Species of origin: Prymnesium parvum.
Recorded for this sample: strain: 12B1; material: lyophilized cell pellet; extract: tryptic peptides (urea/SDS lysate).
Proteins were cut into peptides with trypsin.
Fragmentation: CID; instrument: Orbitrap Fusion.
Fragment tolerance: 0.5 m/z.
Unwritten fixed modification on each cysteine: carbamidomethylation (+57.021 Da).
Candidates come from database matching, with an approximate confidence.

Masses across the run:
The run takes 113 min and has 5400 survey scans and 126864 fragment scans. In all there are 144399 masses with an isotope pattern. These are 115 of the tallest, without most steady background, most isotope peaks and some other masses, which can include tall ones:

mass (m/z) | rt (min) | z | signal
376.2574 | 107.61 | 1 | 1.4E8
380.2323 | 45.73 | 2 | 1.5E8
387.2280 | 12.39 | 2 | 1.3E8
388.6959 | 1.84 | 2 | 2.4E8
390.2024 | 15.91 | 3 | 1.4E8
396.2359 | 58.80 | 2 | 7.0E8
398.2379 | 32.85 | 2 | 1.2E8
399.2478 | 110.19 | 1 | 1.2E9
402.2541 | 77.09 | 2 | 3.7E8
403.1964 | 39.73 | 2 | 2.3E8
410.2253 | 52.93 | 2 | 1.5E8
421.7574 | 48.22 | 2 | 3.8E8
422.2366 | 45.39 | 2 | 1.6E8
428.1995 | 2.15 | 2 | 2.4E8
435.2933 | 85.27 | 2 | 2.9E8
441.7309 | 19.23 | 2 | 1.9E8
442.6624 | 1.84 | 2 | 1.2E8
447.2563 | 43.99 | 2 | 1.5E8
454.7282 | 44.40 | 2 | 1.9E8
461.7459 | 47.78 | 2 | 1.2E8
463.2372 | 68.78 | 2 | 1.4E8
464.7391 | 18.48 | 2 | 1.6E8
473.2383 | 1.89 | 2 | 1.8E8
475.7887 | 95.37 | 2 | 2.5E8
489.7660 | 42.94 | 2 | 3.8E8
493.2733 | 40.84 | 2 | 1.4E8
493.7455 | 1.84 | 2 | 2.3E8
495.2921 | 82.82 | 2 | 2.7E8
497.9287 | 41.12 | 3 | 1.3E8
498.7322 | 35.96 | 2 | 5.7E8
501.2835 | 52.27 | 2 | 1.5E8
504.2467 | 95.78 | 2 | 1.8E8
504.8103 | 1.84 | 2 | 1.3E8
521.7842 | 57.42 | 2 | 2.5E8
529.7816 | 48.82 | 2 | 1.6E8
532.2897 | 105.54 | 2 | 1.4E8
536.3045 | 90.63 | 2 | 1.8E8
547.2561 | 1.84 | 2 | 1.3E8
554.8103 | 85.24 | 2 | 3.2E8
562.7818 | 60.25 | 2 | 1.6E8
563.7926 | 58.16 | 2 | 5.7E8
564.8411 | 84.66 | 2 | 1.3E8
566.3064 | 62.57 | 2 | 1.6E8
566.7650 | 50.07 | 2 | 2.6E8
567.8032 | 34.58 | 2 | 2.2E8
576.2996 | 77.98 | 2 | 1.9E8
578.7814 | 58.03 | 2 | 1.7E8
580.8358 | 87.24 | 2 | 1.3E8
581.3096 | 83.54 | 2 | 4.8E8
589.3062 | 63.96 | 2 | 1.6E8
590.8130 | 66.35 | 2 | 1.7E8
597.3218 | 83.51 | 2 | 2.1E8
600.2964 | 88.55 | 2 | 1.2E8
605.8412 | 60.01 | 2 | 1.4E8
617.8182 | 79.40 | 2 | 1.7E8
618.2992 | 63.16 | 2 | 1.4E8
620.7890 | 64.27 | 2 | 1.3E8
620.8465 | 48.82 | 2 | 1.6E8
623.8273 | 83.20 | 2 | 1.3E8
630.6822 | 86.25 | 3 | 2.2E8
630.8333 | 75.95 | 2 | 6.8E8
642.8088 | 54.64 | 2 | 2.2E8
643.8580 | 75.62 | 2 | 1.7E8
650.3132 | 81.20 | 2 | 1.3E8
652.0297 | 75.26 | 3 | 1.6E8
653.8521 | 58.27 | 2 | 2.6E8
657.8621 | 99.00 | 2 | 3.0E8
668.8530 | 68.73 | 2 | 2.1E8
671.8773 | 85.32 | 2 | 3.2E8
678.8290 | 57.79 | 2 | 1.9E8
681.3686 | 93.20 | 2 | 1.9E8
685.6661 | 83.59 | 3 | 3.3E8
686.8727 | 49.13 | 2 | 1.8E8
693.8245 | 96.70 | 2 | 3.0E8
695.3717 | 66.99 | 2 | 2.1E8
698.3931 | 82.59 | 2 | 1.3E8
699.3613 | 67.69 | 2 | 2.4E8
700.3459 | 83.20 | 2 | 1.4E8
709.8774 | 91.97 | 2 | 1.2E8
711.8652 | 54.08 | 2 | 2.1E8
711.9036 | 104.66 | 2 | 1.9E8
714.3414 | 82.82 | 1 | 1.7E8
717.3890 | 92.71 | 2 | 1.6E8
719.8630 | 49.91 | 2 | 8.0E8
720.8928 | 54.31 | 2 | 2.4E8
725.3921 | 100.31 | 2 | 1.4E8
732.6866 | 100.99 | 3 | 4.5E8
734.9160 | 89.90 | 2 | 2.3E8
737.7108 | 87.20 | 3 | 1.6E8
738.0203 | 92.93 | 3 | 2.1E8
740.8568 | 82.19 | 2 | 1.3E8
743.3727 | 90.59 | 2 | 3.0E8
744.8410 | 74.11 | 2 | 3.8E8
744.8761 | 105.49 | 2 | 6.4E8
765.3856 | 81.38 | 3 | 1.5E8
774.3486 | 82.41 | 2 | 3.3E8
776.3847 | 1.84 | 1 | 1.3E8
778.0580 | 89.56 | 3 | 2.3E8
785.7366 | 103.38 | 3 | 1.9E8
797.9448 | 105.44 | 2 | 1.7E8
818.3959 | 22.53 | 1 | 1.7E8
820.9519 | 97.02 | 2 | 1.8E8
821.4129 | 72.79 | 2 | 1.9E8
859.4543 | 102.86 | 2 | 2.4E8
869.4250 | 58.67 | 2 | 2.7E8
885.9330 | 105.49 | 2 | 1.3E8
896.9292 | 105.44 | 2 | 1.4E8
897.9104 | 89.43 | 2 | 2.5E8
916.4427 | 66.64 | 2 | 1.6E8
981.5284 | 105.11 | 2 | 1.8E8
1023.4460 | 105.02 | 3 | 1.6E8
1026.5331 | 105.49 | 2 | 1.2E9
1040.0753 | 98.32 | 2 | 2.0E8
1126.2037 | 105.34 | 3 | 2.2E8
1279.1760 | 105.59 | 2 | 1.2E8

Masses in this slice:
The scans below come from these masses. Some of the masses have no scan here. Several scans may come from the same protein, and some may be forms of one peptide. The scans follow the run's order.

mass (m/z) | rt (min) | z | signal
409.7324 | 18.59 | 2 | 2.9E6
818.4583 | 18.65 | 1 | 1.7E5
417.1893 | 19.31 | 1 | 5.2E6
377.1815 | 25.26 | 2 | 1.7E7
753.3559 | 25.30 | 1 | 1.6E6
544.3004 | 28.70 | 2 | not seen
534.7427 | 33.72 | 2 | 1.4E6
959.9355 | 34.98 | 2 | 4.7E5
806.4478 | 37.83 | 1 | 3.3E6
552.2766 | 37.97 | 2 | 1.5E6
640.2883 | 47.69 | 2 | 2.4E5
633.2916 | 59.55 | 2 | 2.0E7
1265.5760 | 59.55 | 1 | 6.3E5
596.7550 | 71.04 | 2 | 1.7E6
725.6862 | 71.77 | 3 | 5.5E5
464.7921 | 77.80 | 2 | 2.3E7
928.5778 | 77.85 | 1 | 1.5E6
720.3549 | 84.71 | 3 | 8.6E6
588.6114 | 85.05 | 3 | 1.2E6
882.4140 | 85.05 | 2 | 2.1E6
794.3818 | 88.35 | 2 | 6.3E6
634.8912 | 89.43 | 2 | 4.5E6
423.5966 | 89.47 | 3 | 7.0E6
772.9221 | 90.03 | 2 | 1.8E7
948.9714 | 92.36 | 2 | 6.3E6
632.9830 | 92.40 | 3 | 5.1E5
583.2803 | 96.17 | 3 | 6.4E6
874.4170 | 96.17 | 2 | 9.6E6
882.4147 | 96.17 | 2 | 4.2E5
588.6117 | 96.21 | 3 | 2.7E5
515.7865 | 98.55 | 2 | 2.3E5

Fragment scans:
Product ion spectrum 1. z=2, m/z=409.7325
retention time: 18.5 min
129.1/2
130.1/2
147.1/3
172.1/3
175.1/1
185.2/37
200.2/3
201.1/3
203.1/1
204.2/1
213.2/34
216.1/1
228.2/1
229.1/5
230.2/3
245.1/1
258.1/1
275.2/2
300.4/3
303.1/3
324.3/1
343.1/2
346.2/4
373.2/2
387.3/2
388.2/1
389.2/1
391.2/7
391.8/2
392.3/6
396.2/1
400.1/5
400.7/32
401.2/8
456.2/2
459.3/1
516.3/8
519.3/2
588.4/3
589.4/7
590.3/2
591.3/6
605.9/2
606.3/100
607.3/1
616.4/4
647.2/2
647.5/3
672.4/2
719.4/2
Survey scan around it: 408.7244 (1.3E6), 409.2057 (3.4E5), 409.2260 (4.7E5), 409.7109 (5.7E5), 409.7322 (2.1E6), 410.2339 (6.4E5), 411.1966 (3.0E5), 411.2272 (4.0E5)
What each peak is: 147.1: y1 | 303.1: y3 | 519.3: y5 | 606.3: y6 | 719.4: y7 | 213.2: b2 | 300.4: b3 | 516.3: b5 | 588.4: y6-H2O | 589.4: y6-NH3 | 185.2: a2 | 400.7: prec-H2O++ | 590.3: y6-NH3 iso1 | 607.3: y6 iso1
Suggested sequence: VISSEVGK
ID confidence: confident, 99%
Other possibilities: none
Protein: Uncharacterized protein (AB1Y20_007970, A0AB34IV91)

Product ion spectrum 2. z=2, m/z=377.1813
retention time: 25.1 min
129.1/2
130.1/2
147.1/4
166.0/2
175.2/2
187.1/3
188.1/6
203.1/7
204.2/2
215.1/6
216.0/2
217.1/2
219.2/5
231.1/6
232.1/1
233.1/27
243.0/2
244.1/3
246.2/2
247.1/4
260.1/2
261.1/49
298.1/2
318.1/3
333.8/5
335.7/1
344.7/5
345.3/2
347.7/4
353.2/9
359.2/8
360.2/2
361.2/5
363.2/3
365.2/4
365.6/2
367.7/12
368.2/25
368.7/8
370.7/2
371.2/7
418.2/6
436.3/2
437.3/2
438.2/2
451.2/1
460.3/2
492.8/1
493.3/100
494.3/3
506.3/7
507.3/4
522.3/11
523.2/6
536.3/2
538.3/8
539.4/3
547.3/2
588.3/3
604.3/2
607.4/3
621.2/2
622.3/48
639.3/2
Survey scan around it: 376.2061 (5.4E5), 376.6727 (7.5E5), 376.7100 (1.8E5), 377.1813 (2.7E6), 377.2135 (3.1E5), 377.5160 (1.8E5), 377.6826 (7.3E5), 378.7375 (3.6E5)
What each peak is: 147.1: y1 | 365.2: y3 | 436.3: y4 | 493.3: y5 | 622.3: y6 | 261.1: b2 | 318.1: b3 | 536.3: b5 | 607.4: b6 | 130.1: y1-NH3 | 604.3: y6-H2O | 243.0: b2-H2O | 371.2: b4-H2O | 233.1: a2 | 368.2: prec-H2O++ | 494.3: y5 iso1
Suggested sequence: MEGAFAK
ID confidence: confident, 99%
Other possibilities: none
Protein: Glycerol-3-phosphate dehydrogenase [NAD(+)] (AB1Y20_003478, A0AB34JF36)

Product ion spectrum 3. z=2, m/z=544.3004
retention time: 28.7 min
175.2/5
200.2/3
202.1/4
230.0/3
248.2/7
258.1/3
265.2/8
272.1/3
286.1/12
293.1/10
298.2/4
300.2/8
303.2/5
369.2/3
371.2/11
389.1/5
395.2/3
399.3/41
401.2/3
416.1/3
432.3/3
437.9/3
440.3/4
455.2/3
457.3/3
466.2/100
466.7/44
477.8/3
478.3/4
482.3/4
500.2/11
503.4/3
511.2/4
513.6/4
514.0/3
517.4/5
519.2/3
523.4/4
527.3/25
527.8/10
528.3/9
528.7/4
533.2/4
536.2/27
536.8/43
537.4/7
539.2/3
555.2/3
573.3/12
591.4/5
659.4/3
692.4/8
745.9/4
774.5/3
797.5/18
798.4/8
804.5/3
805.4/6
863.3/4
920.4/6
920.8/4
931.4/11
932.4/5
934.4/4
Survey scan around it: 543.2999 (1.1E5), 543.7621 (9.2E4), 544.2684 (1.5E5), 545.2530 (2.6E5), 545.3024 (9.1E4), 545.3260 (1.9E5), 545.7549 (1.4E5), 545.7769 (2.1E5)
What each peak is: nothing assigned
Suggested sequence: unknown

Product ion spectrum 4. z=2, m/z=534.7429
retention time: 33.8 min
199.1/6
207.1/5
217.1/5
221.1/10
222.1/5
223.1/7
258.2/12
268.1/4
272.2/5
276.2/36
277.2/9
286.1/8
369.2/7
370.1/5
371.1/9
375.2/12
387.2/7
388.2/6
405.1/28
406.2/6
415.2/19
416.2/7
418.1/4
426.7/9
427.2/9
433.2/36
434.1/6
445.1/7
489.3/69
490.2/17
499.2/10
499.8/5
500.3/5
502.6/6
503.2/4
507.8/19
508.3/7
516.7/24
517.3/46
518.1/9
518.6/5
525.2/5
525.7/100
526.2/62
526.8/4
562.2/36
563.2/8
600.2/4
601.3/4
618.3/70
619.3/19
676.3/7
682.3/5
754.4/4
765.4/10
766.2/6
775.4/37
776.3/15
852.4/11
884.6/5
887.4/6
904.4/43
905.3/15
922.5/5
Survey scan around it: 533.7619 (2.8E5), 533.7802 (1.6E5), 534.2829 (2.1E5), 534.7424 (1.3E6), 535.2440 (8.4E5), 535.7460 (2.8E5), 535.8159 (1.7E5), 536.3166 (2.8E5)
What each peak is: 276.2: y2 | 375.2: y3 | 489.3: y4 | 618.3: y5 | 765.4: y6 | 852.4: y7 | 426.7: y7++ | 217.1: b2 | 258.2: y2-H2O | 601.3: y5-NH3 | 199.1: b2-H2O | 286.1: b3-H2O | 433.2: b4-H2O | 562.2: b5-H2O | 676.3: b6-H2O | 775.4: b7-H2O | 904.4: b8-H2O | 525.7: prec-H2O++ | 434.1: b4-H2O iso1 | 490.2: y4 iso1 | 563.2: b5-H2O iso1 | 619.3: y5 iso1 | 766.2: y6 iso1 | 776.3: b7-H2O iso1 | 905.3: b8-H2O iso1
Suggested sequence: ESSFENVEK
ID confidence: confident, 99%
Other possibilities: none
Protein: Uncharacterized protein (AB1Y20_007970, A0AB34IV91)

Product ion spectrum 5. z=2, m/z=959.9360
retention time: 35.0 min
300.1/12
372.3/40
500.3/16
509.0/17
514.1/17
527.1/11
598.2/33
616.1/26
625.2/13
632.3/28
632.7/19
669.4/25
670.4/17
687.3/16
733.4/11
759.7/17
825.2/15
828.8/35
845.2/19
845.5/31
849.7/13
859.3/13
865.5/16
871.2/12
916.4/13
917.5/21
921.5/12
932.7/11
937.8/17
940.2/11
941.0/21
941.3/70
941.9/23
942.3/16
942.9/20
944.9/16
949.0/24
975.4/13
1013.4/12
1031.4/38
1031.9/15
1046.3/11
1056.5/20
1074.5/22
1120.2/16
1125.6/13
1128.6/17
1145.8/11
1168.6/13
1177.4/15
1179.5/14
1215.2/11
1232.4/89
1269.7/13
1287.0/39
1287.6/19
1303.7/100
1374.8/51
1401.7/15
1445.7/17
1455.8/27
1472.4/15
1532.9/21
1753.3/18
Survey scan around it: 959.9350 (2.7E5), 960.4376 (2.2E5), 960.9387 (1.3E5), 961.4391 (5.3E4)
What each peak is: 632.3: y6 | 845.5: y8 | 1031.4: y10 | 1145.8: y11 | 1232.4: y12 | 1303.7: y13 | 1374.8: y14 | 1445.7: y15 | 1532.9: y16 | 616.1: b6 | 687.3: b7 | 975.4: b10 | 1074.5: b11 | 1287.6: b13 | 1401.7: b14 | 500.3: y5-H2O | 1013.4: y10-H2O | 1128.6: y11-NH3 | 527.1: b5-H2O | 598.2: b6-H2O | 669.4: b7-H2O | 1056.5: b11-H2O | 1269.7: b13-H2O | 1455.8: b15-NH3
Suggested sequence: EQESAAASNSVNVNANADK
ID confidence: confident, 99%
Other possibilities: none
Protein: Uncharacterized protein (AB1Y20_007970, A0AB34IV91)

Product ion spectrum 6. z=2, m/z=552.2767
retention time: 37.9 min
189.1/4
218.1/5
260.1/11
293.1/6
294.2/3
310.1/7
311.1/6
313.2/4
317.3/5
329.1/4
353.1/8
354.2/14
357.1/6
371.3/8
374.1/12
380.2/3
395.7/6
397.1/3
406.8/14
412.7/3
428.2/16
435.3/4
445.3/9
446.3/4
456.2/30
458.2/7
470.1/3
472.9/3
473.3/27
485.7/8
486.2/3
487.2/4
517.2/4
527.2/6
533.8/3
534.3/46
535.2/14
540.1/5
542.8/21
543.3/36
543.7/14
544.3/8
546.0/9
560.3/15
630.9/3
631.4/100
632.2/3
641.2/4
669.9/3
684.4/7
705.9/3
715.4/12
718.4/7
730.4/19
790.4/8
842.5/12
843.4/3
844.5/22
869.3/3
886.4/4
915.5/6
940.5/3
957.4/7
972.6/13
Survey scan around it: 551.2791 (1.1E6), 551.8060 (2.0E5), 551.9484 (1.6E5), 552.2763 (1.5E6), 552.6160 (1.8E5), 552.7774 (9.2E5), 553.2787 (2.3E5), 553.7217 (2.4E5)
What each peak is: 218.1: y2 | 317.3: y3 | 446.3: y4 | 560.3: y5 | 631.4: y6 | 730.4: y7 | 844.5: y8 | 915.5: y9 | 972.6: y10 | 189.1: b2 | 260.1: b3 | 374.1: b4 | 473.3: b5 | 886.4: b9 | 957.4: b10 | 428.2: y4-H2O | 357.1: b4-NH3 | 456.2: b5-NH3 | 527.2: b6-NH3 | 641.2: b7-NH3 | 940.5: b10-NH3 | 445.3: a5 | 543.3: prec-H2O++
Suggested sequence: MGANVANEVAK
ID confidence: confident, 99%
Other possibilities: none
Protein: Glycerol-3-phosphate dehydrogenase [NAD(+)] (AB1Y20_003478, A0AB34JF36)

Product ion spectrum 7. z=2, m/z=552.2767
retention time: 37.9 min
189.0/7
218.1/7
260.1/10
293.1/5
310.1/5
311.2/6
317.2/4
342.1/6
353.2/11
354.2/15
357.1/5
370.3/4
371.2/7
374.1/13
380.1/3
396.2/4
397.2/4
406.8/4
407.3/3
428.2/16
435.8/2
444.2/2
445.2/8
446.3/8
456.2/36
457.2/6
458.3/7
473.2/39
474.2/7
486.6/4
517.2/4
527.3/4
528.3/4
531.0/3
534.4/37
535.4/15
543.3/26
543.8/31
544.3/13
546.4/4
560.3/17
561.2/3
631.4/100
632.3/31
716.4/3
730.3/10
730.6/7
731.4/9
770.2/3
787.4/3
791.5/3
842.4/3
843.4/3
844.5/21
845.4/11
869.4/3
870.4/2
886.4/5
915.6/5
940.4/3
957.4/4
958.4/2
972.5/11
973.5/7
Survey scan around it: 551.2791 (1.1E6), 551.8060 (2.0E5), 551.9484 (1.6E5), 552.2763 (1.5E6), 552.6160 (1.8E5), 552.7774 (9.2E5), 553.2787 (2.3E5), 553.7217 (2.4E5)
The same precursor as scan 6 and at about the same time. Shared peaks include scan 6's y3, y4, y5, y6, y7, y8, y9 and y10.
What each peak is: 218.1: y2 | 317.2: y3 | 446.3: y4 | 560.3: y5 | 631.4: y6 | 730.6: y7 | 844.5: y8 | 915.6: y9 | 458.3: y9++ | 972.5: y10 | 189.0: b2 | 260.1: b3 | 374.1: b4 | 473.2: b5 | 787.4: b8 | 886.4: b9 | 957.4: b10 | 428.2: y4-H2O | 357.1: b4-NH3 | 456.2: b5-NH3 | 527.3: b6-NH3 | 770.2: b8-NH3 | 869.4: b9-NH3 | 940.4: b10-NH3 | 445.2: a5 | 543.8: prec-H2O++ | 457.2: b5-NH3 iso1 | 474.2: b5 iso1 | 561.2: y5 iso1 | 632.3: y6 iso1 | 845.4: y8 iso1 | 958.4: b10 iso1 | 973.5: y10 iso1
Suggested sequence: MGANVANEVAK
ID confidence: confident, 99%
Other possibilities: none
Protein: Glycerol-3-phosphate dehydrogenase [NAD(+)] (AB1Y20_003478, A0AB34JF36)

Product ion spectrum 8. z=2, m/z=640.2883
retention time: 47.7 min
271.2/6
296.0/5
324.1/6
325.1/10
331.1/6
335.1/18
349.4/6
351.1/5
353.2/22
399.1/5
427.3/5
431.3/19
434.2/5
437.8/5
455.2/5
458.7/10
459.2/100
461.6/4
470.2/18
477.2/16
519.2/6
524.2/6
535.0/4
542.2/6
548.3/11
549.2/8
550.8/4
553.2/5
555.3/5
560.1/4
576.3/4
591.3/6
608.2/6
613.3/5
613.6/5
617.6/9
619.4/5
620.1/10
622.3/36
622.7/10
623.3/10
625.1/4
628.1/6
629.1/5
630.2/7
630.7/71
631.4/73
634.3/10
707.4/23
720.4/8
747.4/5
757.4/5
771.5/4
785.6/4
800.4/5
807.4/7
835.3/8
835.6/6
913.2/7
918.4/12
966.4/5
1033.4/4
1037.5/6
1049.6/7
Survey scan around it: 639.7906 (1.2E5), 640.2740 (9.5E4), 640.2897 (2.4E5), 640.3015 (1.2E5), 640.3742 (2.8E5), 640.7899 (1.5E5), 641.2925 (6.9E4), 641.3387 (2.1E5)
What each peak is: 335.1: y2 | 434.2: y3 | 620.1: y5 | 707.4: y6 | 835.3: y7 | 966.4: y8 | 1037.5: y9 | 555.3: b5-H2O | 631.4: prec-H2O++
Suggested sequence: ELAMQSDAVCR
ID confidence: confident, 99%
Other possibilities: none
Protein: RNA helicase (AB1Y20_014571, A0AB34IDG7)

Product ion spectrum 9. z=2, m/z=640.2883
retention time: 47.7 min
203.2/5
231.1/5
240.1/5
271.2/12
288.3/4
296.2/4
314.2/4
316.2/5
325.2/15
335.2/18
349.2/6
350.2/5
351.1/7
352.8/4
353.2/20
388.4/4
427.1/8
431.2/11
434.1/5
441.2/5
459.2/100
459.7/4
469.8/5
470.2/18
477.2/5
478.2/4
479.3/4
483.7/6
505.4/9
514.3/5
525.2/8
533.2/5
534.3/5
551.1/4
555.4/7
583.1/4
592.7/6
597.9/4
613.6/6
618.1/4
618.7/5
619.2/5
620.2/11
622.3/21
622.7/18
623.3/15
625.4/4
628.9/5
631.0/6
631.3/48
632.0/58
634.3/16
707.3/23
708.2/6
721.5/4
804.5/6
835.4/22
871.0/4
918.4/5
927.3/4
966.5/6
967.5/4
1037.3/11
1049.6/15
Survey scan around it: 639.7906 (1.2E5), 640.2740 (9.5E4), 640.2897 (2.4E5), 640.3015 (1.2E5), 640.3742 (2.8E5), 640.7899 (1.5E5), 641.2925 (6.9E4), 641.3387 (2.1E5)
The same precursor as scan 8 and at about the same time. Shared peaks include that scan's y2, y3, y5, y6, y7, y8 and y9.
What each peak is: 335.2: y2 | 434.1: y3 | 505.4: y4 | 620.2: y5 | 707.3: y6 | 835.4: y7 | 966.5: y8 | 1037.3: y9 | 314.2: b3 | 296.2: b3-H2O | 427.1: b4-H2O | 555.4: b5-H2O | 631.3: prec-H2O++ | 708.2: y6 iso1 | 967.5: y8 iso1
Suggested sequence: ELAMQSDAVCR
ID confidence: confident, 99%
Other possibilities: none
Protein: RNA helicase (AB1Y20_014571, A0AB34IDG7)

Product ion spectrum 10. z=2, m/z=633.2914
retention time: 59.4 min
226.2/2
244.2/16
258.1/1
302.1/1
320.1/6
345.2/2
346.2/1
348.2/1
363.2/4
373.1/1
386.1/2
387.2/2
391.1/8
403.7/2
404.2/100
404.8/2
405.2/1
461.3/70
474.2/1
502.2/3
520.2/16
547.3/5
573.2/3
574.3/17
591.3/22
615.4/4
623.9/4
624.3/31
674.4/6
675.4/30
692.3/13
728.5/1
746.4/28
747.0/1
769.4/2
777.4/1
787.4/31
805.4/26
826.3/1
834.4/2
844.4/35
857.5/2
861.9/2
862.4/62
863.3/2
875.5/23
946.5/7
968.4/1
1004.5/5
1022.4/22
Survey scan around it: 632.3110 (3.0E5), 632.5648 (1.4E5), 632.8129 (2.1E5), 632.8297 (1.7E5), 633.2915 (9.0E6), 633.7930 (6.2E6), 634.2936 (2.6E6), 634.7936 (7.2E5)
What each peak is: 244.2: y2 | 404.2: y3 | 461.3: y4 | 574.3: y5 | 675.4: y6 | 746.4: y7 | 875.5: y8 | 946.5: y9 | 547.3: y10++ | 320.1: b3 | 391.1: b4 | 520.2: b5 | 591.3: b6 | 692.3: b7 | 805.4: b8 | 862.4: b9 | 1022.4: b10 | 226.2: y2-H2O | 386.1: y3-H2O | 302.1: b3-H2O | 502.2: b5-H2O | 573.2: b6-H2O | 674.4: b7-H2O | 787.4: b8-H2O | 844.4: b9-H2O | 1004.5: b10-H2O | 363.2: a4 | 624.3: prec-H2O++ | 863.3: b9 iso1
Suggested sequence: GDFAEATIGCPK
ID confidence: confident, 99%
Other possibilities: none
Protein: Glycerol-3-phosphate dehydrogenase [NAD(+)] (AB1Y20_003478, A0AB34JF36)

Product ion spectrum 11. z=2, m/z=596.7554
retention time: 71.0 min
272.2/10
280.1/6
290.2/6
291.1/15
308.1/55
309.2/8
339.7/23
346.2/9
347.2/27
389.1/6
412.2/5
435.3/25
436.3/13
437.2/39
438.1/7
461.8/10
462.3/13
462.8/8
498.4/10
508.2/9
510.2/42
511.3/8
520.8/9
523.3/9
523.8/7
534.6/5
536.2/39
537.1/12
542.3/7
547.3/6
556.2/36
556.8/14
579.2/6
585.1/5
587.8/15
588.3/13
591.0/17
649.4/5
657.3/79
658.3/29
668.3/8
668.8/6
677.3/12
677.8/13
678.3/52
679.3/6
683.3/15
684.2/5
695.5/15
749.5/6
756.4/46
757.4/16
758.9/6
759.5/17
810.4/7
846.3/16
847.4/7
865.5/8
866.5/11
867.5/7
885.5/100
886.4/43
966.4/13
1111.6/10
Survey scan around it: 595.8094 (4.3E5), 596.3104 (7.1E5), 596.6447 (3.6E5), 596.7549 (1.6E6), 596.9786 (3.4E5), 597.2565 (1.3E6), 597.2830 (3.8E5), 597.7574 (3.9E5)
What each peak is: 347.2: y3 | 510.2: y4 | 657.3: y5 | 756.4: y6 | 885.5: y7 | 523.3: y8++ | 308.1: b2 | 437.2: b3 | 536.2: b4 | 683.3: b5 | 846.3: b6 | 272.2: y2-H2O | 291.1: b2-NH3 | 280.1: a2 | 508.2: a4 | 587.8: prec-H2O++ | 438.1: b3 iso1 | 511.3: y4 iso1 | 537.1: b4 iso1 | 658.3: y5 iso1 | 684.2: b5 iso1 | 757.4: y6 iso1 | 847.4: b6 iso1 | 886.4: y7 iso1
Suggested sequence: FCEVFYGDR
ID confidence: confident, 99%
Other possibilities: none
Protein: Glycerol-3-phosphate dehydrogenase [NAD(+)] (AB1Y20_003478, A0AB34JF36)

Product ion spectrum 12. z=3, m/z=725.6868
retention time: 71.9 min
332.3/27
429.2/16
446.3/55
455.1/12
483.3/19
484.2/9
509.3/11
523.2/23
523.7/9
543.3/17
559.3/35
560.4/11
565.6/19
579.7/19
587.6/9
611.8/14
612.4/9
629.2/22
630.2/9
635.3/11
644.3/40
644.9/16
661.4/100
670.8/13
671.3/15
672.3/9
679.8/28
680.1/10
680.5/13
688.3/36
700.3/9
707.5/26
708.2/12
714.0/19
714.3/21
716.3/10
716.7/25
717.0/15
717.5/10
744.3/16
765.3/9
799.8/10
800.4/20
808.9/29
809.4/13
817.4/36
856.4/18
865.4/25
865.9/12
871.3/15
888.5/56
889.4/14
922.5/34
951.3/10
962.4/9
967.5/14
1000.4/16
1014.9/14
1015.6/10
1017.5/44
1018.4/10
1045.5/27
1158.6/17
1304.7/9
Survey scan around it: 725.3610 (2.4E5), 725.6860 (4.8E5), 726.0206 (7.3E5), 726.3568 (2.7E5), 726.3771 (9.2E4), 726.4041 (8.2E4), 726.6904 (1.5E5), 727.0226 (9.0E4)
What each peak is: 332.3: y3 | 446.3: y4 | 559.3: y5 | 688.3: y6 | 817.4: y7 | 888.5: y8 | 1017.5: y9 | 509.3: y9++ | 967.5: y17++ | 1045.5: b10 | 523.2: b10++ | 1158.6: b11 | 644.3: b12++ | 679.8: b13++ | 744.3: b14++ | 808.9: b15++ | 865.4: b16++ | 922.5: b17++ | 951.3: b18++ | 429.2: y4-NH3 | 635.3: b12-H2O++ | 856.4: b16-H2O++ | 560.4: y5 iso1 | 889.4: y8 iso1 | 1018.4: y9 iso1
Suggested sequence: LAGSDKGW(ox)DVIEAEELNGQK
ID confidence: leaning, 70%
Other possibilities: none
Protein: Glycerol-3-phosphate dehydrogenase [NAD(+)] (AB1Y20_003478, A0AB34JF36), if the peptide is right

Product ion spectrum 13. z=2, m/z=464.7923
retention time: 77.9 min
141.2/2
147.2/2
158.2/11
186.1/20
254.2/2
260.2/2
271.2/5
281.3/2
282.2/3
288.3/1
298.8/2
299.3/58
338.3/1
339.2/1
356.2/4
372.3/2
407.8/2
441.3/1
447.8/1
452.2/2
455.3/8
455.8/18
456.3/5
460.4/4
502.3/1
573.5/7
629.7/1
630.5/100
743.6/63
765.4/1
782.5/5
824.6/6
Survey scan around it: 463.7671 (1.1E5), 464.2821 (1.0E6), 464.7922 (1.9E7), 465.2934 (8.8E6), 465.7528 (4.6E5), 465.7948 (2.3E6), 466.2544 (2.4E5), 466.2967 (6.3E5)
What each peak is: 147.2: y1 | 260.2: y2 | 460.4: y4 | 573.5: y5 | 630.5: y6 | 743.6: y7 | 372.3: y7++ | 186.1: b2 | 299.3: b3 | 356.2: b4 | 782.5: b8 | 281.3: b3-H2O | 282.2: b3-NH3 | 158.2: a2 | 271.2: a3 | 455.8: prec-H2O++
Suggested sequence: NAIGISLIK
ID confidence: confident, 99%
Other possibilities: none
Protein: Glycerol-3-phosphate dehydrogenase [NAD(+)] (AB1Y20_003478, A0AB34JF36)

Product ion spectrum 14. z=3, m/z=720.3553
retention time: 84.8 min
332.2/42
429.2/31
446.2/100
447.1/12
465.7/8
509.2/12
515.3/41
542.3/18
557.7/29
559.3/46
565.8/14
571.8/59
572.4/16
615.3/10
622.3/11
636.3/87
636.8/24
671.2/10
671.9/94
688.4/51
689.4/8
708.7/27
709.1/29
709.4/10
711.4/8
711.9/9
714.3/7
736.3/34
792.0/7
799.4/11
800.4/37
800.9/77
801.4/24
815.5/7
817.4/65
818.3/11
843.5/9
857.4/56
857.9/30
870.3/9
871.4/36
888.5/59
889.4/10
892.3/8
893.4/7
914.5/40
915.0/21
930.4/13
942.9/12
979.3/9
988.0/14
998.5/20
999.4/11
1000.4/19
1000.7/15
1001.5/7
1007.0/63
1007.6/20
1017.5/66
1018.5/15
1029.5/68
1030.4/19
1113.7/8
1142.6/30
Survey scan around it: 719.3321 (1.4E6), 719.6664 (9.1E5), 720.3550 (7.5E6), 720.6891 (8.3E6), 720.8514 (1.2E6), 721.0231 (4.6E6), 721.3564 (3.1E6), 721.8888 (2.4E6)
What each peak is: 332.2: y3 | 446.2: y4 | 559.3: y5 | 688.4: y6 | 817.4: y7 | 888.5: y8 | 1017.5: y9 | 509.2: y9++ | 565.8: y10++ | 615.3: y11++ | 988.0: y18++ | 815.5: b8 | 930.4: b9 | 465.7: b9++ | 1029.5: b10 | 515.3: b10++ | 1142.6: b11 | 571.8: b11++ | 636.3: b12++ | 671.9: b13++ | 736.3: b14++ | 800.9: b15++ | 857.4: b16++ | 914.5: b17++ | 942.9: b18++ | 1007.0: b19++ | 542.3: y5-NH3 | 799.4: y7-H2O | 792.0: b15-H2O++ | 447.1: y4 iso1 | 689.4: y6 iso1 | 818.3: y7 iso1 | 889.4: y8 iso1 | 1018.5: y9 iso1 | 1030.4: b10 iso1
Suggested sequence: LAGSDKGWDVIEAEELNGQK
ID confidence: confident, 99%
Other possibilities: none
Protein: Glycerol-3-phosphate dehydrogenase [NAD(+)] (AB1Y20_003478, A0AB34JF36)

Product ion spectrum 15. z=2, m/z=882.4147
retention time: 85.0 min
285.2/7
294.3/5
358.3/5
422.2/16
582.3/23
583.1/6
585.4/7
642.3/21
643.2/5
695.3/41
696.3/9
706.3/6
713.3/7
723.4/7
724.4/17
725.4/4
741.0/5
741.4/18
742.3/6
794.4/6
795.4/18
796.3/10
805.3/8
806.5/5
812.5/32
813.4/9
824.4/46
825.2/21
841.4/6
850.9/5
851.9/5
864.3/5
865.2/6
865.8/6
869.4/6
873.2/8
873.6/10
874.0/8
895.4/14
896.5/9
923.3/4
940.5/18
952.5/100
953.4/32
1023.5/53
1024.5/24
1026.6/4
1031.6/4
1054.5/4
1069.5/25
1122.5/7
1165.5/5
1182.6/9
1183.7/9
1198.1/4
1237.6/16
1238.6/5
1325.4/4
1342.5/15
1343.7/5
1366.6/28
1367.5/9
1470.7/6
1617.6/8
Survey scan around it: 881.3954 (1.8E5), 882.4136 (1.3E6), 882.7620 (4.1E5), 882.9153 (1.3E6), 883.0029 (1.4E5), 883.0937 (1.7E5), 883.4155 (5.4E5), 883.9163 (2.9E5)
What each peak is: 294.3: y2 | 422.2: y4 | 582.3: y5 | 695.3: y6 | 824.4: y7 | 895.4: y8 | 952.5: y9 | 1023.5: y10 | 1122.5: y11 | 1237.6: y12 | 1366.6: y13 | 285.2: b3 | 642.3: b6 | 741.4: b7 | 812.5: b8 | 869.4: b9 | 940.5: b10 | 1069.5: b11 | 1182.6: b12 | 1342.5: b13 | 1470.7: b15 | 1617.6: b16 | 723.4: b7-H2O | 724.4: b7-NH3 | 794.4: b8-H2O | 795.4: b8-NH3 | 1165.5: b12-NH3 | 841.4: a9 | 873.6: prec-H2O++ | 583.1: y5 iso1 | 643.2: b6 iso1 | 696.3: y6 iso1 | 725.4: b7-NH3 iso1 | 742.3: b7 iso1 | 796.3: b8-NH3 iso1 | 813.4: b8 iso1 | 825.2: y7 iso1 | 896.5: y8 iso1 | 953.4: y9 iso1 | 1024.5: y10 iso1 | 1238.6: y12 iso1 | 1343.7: b13 iso1 | 1367.5: y13 iso1
Suggested sequence: VNAIEDVAGAELCGAM(ox)K
ID confidence: confident, 99%
Other possibilities: none
Protein: Glycerol-3-phosphate dehydrogenase [NAD(+)] (AB1Y20_003478, A0AB34JF36)

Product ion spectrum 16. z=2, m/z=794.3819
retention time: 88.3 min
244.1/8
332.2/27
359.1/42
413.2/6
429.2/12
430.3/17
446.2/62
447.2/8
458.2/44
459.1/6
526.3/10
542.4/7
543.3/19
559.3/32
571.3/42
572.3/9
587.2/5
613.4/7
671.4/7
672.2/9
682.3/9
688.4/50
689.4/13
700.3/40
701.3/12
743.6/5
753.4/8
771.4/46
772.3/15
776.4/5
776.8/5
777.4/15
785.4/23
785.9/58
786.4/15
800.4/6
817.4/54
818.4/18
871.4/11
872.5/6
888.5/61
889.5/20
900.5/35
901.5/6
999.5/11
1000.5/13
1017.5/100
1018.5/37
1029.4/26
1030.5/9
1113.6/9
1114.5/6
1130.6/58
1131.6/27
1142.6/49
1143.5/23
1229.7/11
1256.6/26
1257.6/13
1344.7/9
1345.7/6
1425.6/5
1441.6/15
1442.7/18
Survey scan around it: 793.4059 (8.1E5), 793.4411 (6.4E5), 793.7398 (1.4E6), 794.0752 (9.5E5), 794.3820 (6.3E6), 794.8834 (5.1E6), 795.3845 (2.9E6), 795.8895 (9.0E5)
Relative to scan 14, the neutral mass is about 571.29 Da lighter. The peaks in common include that scan's y3, y4, y5, y6, y7, y8 and y9. Moved by the same mass: scan 14's b8 to 244.1 (b2 here), b9 to 359.1 (b3 here), b10 to 458.2 (b4 here), b11 to 571.3 (b5 here).
What each peak is: 332.2: y3 | 446.2: y4 | 559.3: y5 | 688.4: y6 | 817.4: y7 | 888.5: y8 | 1017.5: y9 | 1130.6: y10 | 1229.7: y11 | 1344.7: y12 | 244.1: b2 | 359.1: b3 | 458.2: b4 | 571.3: b5 | 700.3: b6 | 771.4: b7 | 900.5: b8 | 1029.4: b9 | 1142.6: b10 | 1256.6: b11 | 1441.6: b13 | 429.2: y4-NH3 | 542.4: y5-NH3 | 671.4: y6-NH3 | 800.4: y7-NH3 | 871.4: y8-NH3 | 999.5: y9-H2O | 1000.5: y9-NH3 | 1113.6: y10-NH3 | 682.3: b6-H2O | 753.4: b7-H2O | 430.3: a4 | 543.3: a5 | 785.4: prec-H2O++ | 447.2: y4 iso1 | 459.1: b4 iso1 | 572.3: b5 iso1 | 689.4: y6 iso1 | 701.3: b6 iso1 | 772.3: b7 iso1 | 818.4: y7 iso1 | 889.5: y8 iso1 | 901.5: b8 iso1 | 1018.5: y9 iso1 | 1030.5: b9 iso1 | 1131.6: y10 iso1 | 1143.5: b10 iso1 | 1257.6: b11 iso1 | 1345.7: y12 iso1
Suggested sequence: GWDVIEAEELNGQK
ID confidence: confident, 99%
Other possibilities: none
Protein: Glycerol-3-phosphate dehydrogenase [NAD(+)] (AB1Y20_003478, A0AB34JF36)

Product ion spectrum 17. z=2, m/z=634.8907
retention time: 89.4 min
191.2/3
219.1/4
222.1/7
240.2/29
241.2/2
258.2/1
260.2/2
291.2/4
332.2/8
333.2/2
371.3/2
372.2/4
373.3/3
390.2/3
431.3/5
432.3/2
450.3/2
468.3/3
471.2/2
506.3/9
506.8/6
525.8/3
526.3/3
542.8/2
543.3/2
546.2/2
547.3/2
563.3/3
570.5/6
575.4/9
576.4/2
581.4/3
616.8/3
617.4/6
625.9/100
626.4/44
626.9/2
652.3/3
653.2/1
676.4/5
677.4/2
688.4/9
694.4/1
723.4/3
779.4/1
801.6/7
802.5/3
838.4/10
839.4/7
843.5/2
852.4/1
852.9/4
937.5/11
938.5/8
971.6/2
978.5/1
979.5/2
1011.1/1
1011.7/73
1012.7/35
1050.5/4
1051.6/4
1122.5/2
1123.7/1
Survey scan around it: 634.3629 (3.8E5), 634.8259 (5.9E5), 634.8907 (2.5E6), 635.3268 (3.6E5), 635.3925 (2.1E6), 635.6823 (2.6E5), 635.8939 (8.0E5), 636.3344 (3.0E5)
What each peak is: 260.2: y2 | 575.4: y5 | 688.4: y6 | 801.6: y7 | 1011.7: y9 | 506.3: y9++ | 570.5: y10++ | 468.3: b4 | 581.4: b5 | 694.4: b6 | 471.2: y4-NH3 | 240.2: b2-H2O | 450.3: b4-H2O | 563.3: b5-H2O | 676.4: b6-H2O | 625.9: prec-H2O++ | 576.4: y5 iso1 | 802.5: y7 iso1 | 1012.7: y9 iso1
Suggested sequence: EKPILISDLLK
ID confidence: confident, 99%
Other possibilities: none
Protein: Glycerol-3-phosphate dehydrogenase [NAD(+)] (AB1Y20_003478, A0AB34JF36)

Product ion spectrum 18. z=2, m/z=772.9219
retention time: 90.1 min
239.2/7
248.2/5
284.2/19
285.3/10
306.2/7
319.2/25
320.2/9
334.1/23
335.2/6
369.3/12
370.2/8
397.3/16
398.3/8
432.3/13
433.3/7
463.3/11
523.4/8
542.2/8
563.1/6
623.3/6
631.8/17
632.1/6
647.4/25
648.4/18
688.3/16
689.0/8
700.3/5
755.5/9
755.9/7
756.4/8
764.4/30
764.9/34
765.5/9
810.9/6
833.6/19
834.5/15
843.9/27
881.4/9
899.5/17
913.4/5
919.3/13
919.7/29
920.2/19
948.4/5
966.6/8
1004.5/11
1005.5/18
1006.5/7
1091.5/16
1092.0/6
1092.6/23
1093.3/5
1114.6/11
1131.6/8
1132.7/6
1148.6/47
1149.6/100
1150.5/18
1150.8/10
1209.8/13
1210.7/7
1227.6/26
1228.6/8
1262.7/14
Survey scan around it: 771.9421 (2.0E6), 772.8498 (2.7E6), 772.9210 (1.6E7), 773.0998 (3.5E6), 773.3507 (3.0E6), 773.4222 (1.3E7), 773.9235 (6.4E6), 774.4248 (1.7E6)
What each peak is: 248.2: y2 | 319.2: y3 | 432.3: y4 | 647.4: y7 | 833.6: y8 | 1004.5: y10 | 1091.5: y11 | 1148.6: y12 | 284.2: b3 | 397.3: b4 | 1131.6: y12-NH3 | 523.4: b6-H2O | 881.4: b9-NH3 | 369.3: a4 | 764.4: prec-H2O++ | 764.9: prec-NH3++ | 1132.7: y12-NH3 iso1
Suggested sequence: VALIGSGNWGSAIATK
ID confidence: confident, 99%
Other possibilities: none
Protein: Glycerol-3-phosphate dehydrogenase [NAD(+)] (AB1Y20_003478, A0AB34JF36)

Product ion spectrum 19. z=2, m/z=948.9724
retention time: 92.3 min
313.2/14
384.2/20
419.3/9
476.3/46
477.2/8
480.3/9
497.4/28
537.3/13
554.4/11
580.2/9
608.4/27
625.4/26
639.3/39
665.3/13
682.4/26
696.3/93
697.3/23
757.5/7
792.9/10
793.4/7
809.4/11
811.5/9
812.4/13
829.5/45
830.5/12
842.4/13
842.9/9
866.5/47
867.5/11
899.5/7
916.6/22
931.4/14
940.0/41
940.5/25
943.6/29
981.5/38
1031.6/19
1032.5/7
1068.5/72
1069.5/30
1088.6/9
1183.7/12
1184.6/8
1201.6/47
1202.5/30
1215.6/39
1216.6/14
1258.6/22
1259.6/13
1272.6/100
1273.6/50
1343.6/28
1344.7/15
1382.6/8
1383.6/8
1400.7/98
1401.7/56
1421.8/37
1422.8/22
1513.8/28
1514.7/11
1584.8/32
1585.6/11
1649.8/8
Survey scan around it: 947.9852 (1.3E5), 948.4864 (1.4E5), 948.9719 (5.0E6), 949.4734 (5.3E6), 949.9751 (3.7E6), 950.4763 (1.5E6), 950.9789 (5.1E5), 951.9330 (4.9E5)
What each peak is: 419.3: y4 | 476.3: y5 | 639.3: y6 | 696.3: y7 | 809.4: y8 | 866.5: y9 | 981.5: y10 | 1068.5: y11 | 1215.6: y12 | 1272.6: y13 | 1343.6: y14 | 1400.7: y15 | 1513.8: y16 | 757.5: y16++ | 1584.8: y17 | 792.9: y17++ | 842.4: y18++ | 313.2: b3 | 384.2: b4 | 497.4: b5 | 554.4: b6 | 625.4: b7 | 682.4: b8 | 829.5: b9 | 916.6: b10 | 1031.6: b11 | 1088.6: b12 | 1201.6: b13 | 1258.6: b14 | 1421.8: b15 | 1649.8: b18 | 1382.6: y15-H2O | 1383.6: y15-NH3 | 480.3: b5-NH3 | 537.3: b6-NH3 | 665.3: b8-NH3 | 811.5: b9-H2O | 812.4: b9-NH3 | 899.5: b10-NH3 | 1183.7: b13-H2O | 608.4: b7-NH3 or y12++ | 940.0: prec-H2O++ | 477.2: y5 iso1 | 697.3: y7 iso1 | 830.5: b9 iso1 | 867.5: y9 iso1 | 1032.5: b11 iso1 | 1069.5: y11 iso1 | 1202.5: b13 iso1 | 1216.6: y12 iso1 | 1259.6: b14 iso1 | 1273.6: y13 iso1 | 1344.7: y14 iso1 | 1401.7: y15 iso1 | 1422.8: b15 iso1 | 1514.7: y16 iso1 | 1585.6: y17 iso1
Suggested sequence: NVVALGAGFSDGLGYGGNTK
ID confidence: confident, 99%
Other possibilities: none
Protein: Glycerol-3-phosphate dehydrogenase [NAD(+)] (AB1Y20_003478, A0AB34JF36)

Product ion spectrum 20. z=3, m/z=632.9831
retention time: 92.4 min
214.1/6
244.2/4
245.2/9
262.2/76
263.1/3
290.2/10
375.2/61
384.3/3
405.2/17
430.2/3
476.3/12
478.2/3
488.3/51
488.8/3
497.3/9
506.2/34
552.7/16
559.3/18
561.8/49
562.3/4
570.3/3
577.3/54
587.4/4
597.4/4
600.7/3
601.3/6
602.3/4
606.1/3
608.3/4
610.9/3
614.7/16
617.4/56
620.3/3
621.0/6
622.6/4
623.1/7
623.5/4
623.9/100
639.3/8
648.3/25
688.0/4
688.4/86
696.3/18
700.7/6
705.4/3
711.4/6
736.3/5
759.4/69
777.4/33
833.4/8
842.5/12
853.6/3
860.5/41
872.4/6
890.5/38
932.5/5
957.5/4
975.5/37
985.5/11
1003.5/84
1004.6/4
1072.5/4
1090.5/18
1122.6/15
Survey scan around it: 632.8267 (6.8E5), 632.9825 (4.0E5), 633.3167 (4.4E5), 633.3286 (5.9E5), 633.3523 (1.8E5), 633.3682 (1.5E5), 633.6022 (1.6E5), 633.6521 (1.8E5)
Same neutral mass as scan 19, in a different charge state and at about the same time. Shared peaks include that scan's b4, b5, y5, y6, y7 and y18++.
What each peak is: 476.3: y5 | 639.3: y6 | 696.3: y7 | 405.2: y8++ | 842.5: y18++ | 214.1: b2 | 384.3: b4 | 497.3: b5 | 601.3: b13++ | 711.4: b15++ | 833.4: y18-H2O++ | 759.4: b17-H2O++ | 597.4: a7
Suggested sequence: NVVALGAGFSDGLGYGGNTK
ID confidence: fairly confident, 90%
Other possibilities: none
Protein: Glycerol-3-phosphate dehydrogenase [NAD(+)] (AB1Y20_003478, A0AB34JF36)

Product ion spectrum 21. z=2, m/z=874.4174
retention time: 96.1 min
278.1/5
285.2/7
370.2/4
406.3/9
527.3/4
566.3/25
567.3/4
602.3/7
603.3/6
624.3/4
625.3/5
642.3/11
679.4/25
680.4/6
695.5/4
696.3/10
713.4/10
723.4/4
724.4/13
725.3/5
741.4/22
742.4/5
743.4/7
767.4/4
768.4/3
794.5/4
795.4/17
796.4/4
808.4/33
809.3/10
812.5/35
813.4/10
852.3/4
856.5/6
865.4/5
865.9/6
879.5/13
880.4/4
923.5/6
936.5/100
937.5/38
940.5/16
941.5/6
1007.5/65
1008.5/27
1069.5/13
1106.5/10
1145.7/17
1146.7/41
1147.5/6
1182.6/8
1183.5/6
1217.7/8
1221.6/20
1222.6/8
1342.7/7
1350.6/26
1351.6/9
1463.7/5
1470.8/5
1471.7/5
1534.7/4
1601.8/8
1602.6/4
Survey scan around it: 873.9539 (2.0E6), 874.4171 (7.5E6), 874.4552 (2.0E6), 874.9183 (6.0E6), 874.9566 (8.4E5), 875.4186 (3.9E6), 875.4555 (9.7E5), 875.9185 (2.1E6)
Compared with scan 15, this peptide measures about 15.99 Da lighter. Shared peaks include that scan's b6, b7, b8, b10, b11, b12, b13 and b15. Shifted by that mass: that scan's b16 to 1601.8, y2 to 278.1, y4 to 406.3, y5 to 566.3, y6 to 679.4.
What each peak is: 278.1: y2 | 406.3: y4 | 566.3: y5 | 679.4: y6 | 808.4: y7 | 879.5: y8 | 936.5: y9 | 1007.5: y10 | 1106.5: y11 | 1221.6: y12 | 1350.6: y13 | 1463.7: y14 | 1534.7: y15 | 285.2: b3 | 527.3: b5 | 642.3: b6 | 741.4: b7 | 812.5: b8 | 940.5: b10 | 1069.5: b11 | 1182.6: b12 | 1342.7: b13 | 1470.8: b15 | 1601.8: b16 | 602.3: y12-H2O++ | 624.3: b6-H2O | 625.3: b6-NH3 | 723.4: b7-H2O | 724.4: b7-NH3 | 794.5: b8-H2O | 795.4: b8-NH3 | 852.3: b9-NH3 | 923.5: b10-NH3 | 370.2: a4 | 713.4: a7 | 865.4: prec-H2O++ | 567.3: y5 iso1 | 680.4: y6 iso1 | 725.3: b7-NH3 iso1 | 742.4: b7 iso1 | 796.4: b8-NH3 iso1 | 809.3: y7 iso1 | 813.4: b8 iso1 | 880.4: y8 iso1 | 937.5: y9 iso1 | 941.5: b10 iso1 | 1008.5: y10 iso1 | 1183.5: b12 iso1 | 1222.6: y12 iso1 | 1351.6: y13 iso1 | 1471.7: b15 iso1 | 1602.6: b16 iso1
Suggested sequence: VNAIEDVAGAELCGAMK
ID confidence: confident, 99%
Other possibilities: none
Protein: Glycerol-3-phosphate dehydrogenase [NAD(+)] (AB1Y20_003478, A0AB34JF36)

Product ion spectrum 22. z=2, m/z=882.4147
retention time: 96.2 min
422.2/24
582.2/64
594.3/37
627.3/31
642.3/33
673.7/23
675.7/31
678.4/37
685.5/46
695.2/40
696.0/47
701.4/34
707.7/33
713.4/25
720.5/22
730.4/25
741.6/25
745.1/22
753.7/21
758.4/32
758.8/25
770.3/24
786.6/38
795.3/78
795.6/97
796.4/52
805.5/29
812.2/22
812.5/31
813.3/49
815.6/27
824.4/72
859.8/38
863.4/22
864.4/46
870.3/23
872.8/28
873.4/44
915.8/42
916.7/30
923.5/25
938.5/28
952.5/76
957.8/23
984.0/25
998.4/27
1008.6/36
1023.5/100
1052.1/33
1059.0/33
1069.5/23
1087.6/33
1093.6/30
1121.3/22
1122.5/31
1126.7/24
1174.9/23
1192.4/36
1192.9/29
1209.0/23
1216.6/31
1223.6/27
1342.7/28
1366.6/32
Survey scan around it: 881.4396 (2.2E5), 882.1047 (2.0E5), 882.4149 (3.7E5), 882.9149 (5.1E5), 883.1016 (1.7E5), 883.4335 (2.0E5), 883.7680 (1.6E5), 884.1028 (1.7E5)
The same precursor as scan 15, but 11 min later. The peaks in common include that scan's y4, y5, y6, y7, y9, y10, y11 and y13.
What each peak is: 422.2: y4 | 582.2: y5 | 695.2: y6 | 824.4: y7 | 952.5: y9 | 1023.5: y10 | 1122.5: y11 | 1366.6: y13 | 642.3: b6 | 812.5: b8 | 1069.5: b11 | 1342.7: b13 | 923.5: b10-NH3 | 713.4: a7 | 873.4: prec-H2O++
Suggested sequence: VNAIEDVAGAELCGAM(ox)K
ID confidence: confident, 99%
Other possibilities: none
Protein: Glycerol-3-phosphate dehydrogenase [NAD(+)] (AB1Y20_003478, A0AB34JF36)

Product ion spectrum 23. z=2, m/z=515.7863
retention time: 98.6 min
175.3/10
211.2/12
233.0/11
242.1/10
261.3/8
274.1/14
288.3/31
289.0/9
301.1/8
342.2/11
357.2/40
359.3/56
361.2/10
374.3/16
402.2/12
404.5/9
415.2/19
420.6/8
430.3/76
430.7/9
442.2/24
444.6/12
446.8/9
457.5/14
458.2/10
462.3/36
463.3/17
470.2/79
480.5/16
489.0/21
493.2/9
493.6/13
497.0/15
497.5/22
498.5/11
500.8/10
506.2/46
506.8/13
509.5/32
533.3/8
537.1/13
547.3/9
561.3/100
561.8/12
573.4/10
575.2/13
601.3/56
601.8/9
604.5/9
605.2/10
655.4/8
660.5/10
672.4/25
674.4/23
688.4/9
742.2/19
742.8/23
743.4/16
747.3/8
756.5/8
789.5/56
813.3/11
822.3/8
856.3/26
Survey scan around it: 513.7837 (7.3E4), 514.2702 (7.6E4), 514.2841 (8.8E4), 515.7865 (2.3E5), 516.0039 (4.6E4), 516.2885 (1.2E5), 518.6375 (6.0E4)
What each peak is: 175.3: y1 | 288.3: y2 | 359.3: y3 | 430.3: y4 | 561.3: y5 | 674.4: y6 | 789.5: y7 | 480.5: y9++ | 242.1: b3 | 357.2: b4 | 470.2: b5 | 601.3: b6 | 672.4: b7 | 342.2: y3-NH3 | 655.4: b7-NH3 | 506.8: prec-H2O++
Suggested sequence: AGIDLMAALR
ID confidence: confident, 99%
Other possibilities: none
Protein: Protein-serine/threonine kinase (AB1Y20_002627, A0AB34J9L4)

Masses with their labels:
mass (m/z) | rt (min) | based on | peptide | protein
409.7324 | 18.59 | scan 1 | VISSEVGK | Uncharacterized protein (A0AB34IV91)
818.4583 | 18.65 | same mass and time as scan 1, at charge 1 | VISSEVGK | Uncharacterized protein (A0AB34IV91)
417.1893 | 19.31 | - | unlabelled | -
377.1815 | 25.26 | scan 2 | MEGAFAK | Glycerol-3-phosphate dehydrogenase [NAD(+)] (A0AB34JF36)
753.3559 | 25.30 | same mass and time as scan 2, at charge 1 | MEGAFAK | Glycerol-3-phosphate dehydrogenase [NAD(+)] (A0AB34JF36)
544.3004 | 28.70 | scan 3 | unlabelled | -
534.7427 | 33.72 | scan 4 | ESSFENVEK | Uncharacterized protein (A0AB34IV91)
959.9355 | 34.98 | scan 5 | EQESAAASNSVNVNANADK | Uncharacterized protein (A0AB34IV91)
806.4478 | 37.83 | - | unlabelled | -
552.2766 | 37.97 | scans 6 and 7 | MGANVANEVAK | Glycerol-3-phosphate dehydrogenase [NAD(+)] (A0AB34JF36)
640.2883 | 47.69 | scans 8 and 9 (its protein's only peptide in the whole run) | ELAMQSDAVCR | RNA helicase (A0AB34IDG7) (rests on one peptide)
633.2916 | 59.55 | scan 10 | GDFAEATIGCPK | Glycerol-3-phosphate dehydrogenase [NAD(+)] (A0AB34JF36)
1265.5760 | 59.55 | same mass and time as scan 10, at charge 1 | GDFAEATIGCPK | Glycerol-3-phosphate dehydrogenase [NAD(+)] (A0AB34JF36)
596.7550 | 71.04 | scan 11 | FCEVFYGDR | Glycerol-3-phosphate dehydrogenase [NAD(+)] (A0AB34JF36)
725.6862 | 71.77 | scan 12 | LAGSDKGW(ox)DVIEAEELNGQK (uncertain) | Glycerol-3-phosphate dehydrogenase [NAD(+)] (A0AB34JF36), if the peptide is right
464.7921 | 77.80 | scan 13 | NAIGISLIK | Glycerol-3-phosphate dehydrogenase [NAD(+)] (A0AB34JF36)
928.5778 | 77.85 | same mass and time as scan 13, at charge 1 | NAIGISLIK | Glycerol-3-phosphate dehydrogenase [NAD(+)] (A0AB34JF36)
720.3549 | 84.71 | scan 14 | LAGSDKGWDVIEAEELNGQK | Glycerol-3-phosphate dehydrogenase [NAD(+)] (A0AB34JF36)
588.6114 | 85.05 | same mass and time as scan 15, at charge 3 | VNAIEDVAGAELCGAM(ox)K | Glycerol-3-phosphate dehydrogenase [NAD(+)] (A0AB34JF36)
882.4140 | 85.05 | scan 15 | VNAIEDVAGAELCGAM(ox)K | Glycerol-3-phosphate dehydrogenase [NAD(+)] (A0AB34JF36)
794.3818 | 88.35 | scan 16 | GWDVIEAEELNGQK | Glycerol-3-phosphate dehydrogenase [NAD(+)] (A0AB34JF36)
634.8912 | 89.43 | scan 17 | EKPILISDLLK | Glycerol-3-phosphate dehydrogenase [NAD(+)] (A0AB34JF36)
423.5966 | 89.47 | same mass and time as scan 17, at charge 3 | EKPILISDLLK | Glycerol-3-phosphate dehydrogenase [NAD(+)] (A0AB34JF36)
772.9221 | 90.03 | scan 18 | VALIGSGNWGSAIATK | Glycerol-3-phosphate dehydrogenase [NAD(+)] (A0AB34JF36)
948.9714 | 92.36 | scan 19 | NVVALGAGFSDGLGYGGNTK | Glycerol-3-phosphate dehydrogenase [NAD(+)] (A0AB34JF36)
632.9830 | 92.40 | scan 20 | NVVALGAGFSDGLGYGGNTK | Glycerol-3-phosphate dehydrogenase [NAD(+)] (A0AB34JF36)
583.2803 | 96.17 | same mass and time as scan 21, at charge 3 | VNAIEDVAGAELCGAMK | Glycerol-3-phosphate dehydrogenase [NAD(+)] (A0AB34JF36)
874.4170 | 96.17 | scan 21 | VNAIEDVAGAELCGAMK | Glycerol-3-phosphate dehydrogenase [NAD(+)] (A0AB34JF36)
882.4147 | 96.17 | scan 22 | VNAIEDVAGAELCGAM(ox)K | Glycerol-3-phosphate dehydrogenase [NAD(+)] (A0AB34JF36)
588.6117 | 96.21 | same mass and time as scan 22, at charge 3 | VNAIEDVAGAELCGAM(ox)K | Glycerol-3-phosphate dehydrogenase [NAD(+)] (A0AB34JF36)
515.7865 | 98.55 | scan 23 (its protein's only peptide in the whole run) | AGIDLMAALR | Protein-serine/threonine kinase (A0AB34J9L4) (rests on one peptide)

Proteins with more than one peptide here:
- Scans 1, 4 and 5: 3 peptides of Uncharacterized protein (AB1Y20_007970, A0AB34IV91). These scans cover residues 101-109, 138-145 and 185-203 of its 210 residues.
- Scans 2, 6, 7, 10, 11, 13, 14, 15, 16, 17, 18, 19, 20, 21 and 22: 11 peptides of Glycerol-3-phosphate dehydrogenase [NAD(+)] (AB1Y20_003478, A0AB34JF36). These scans cover residues 6-21, 130-145, 156-166, 185-207, 225-261, 275-283 and 320-339 of its 385 residues. Scan 12 may belong here too.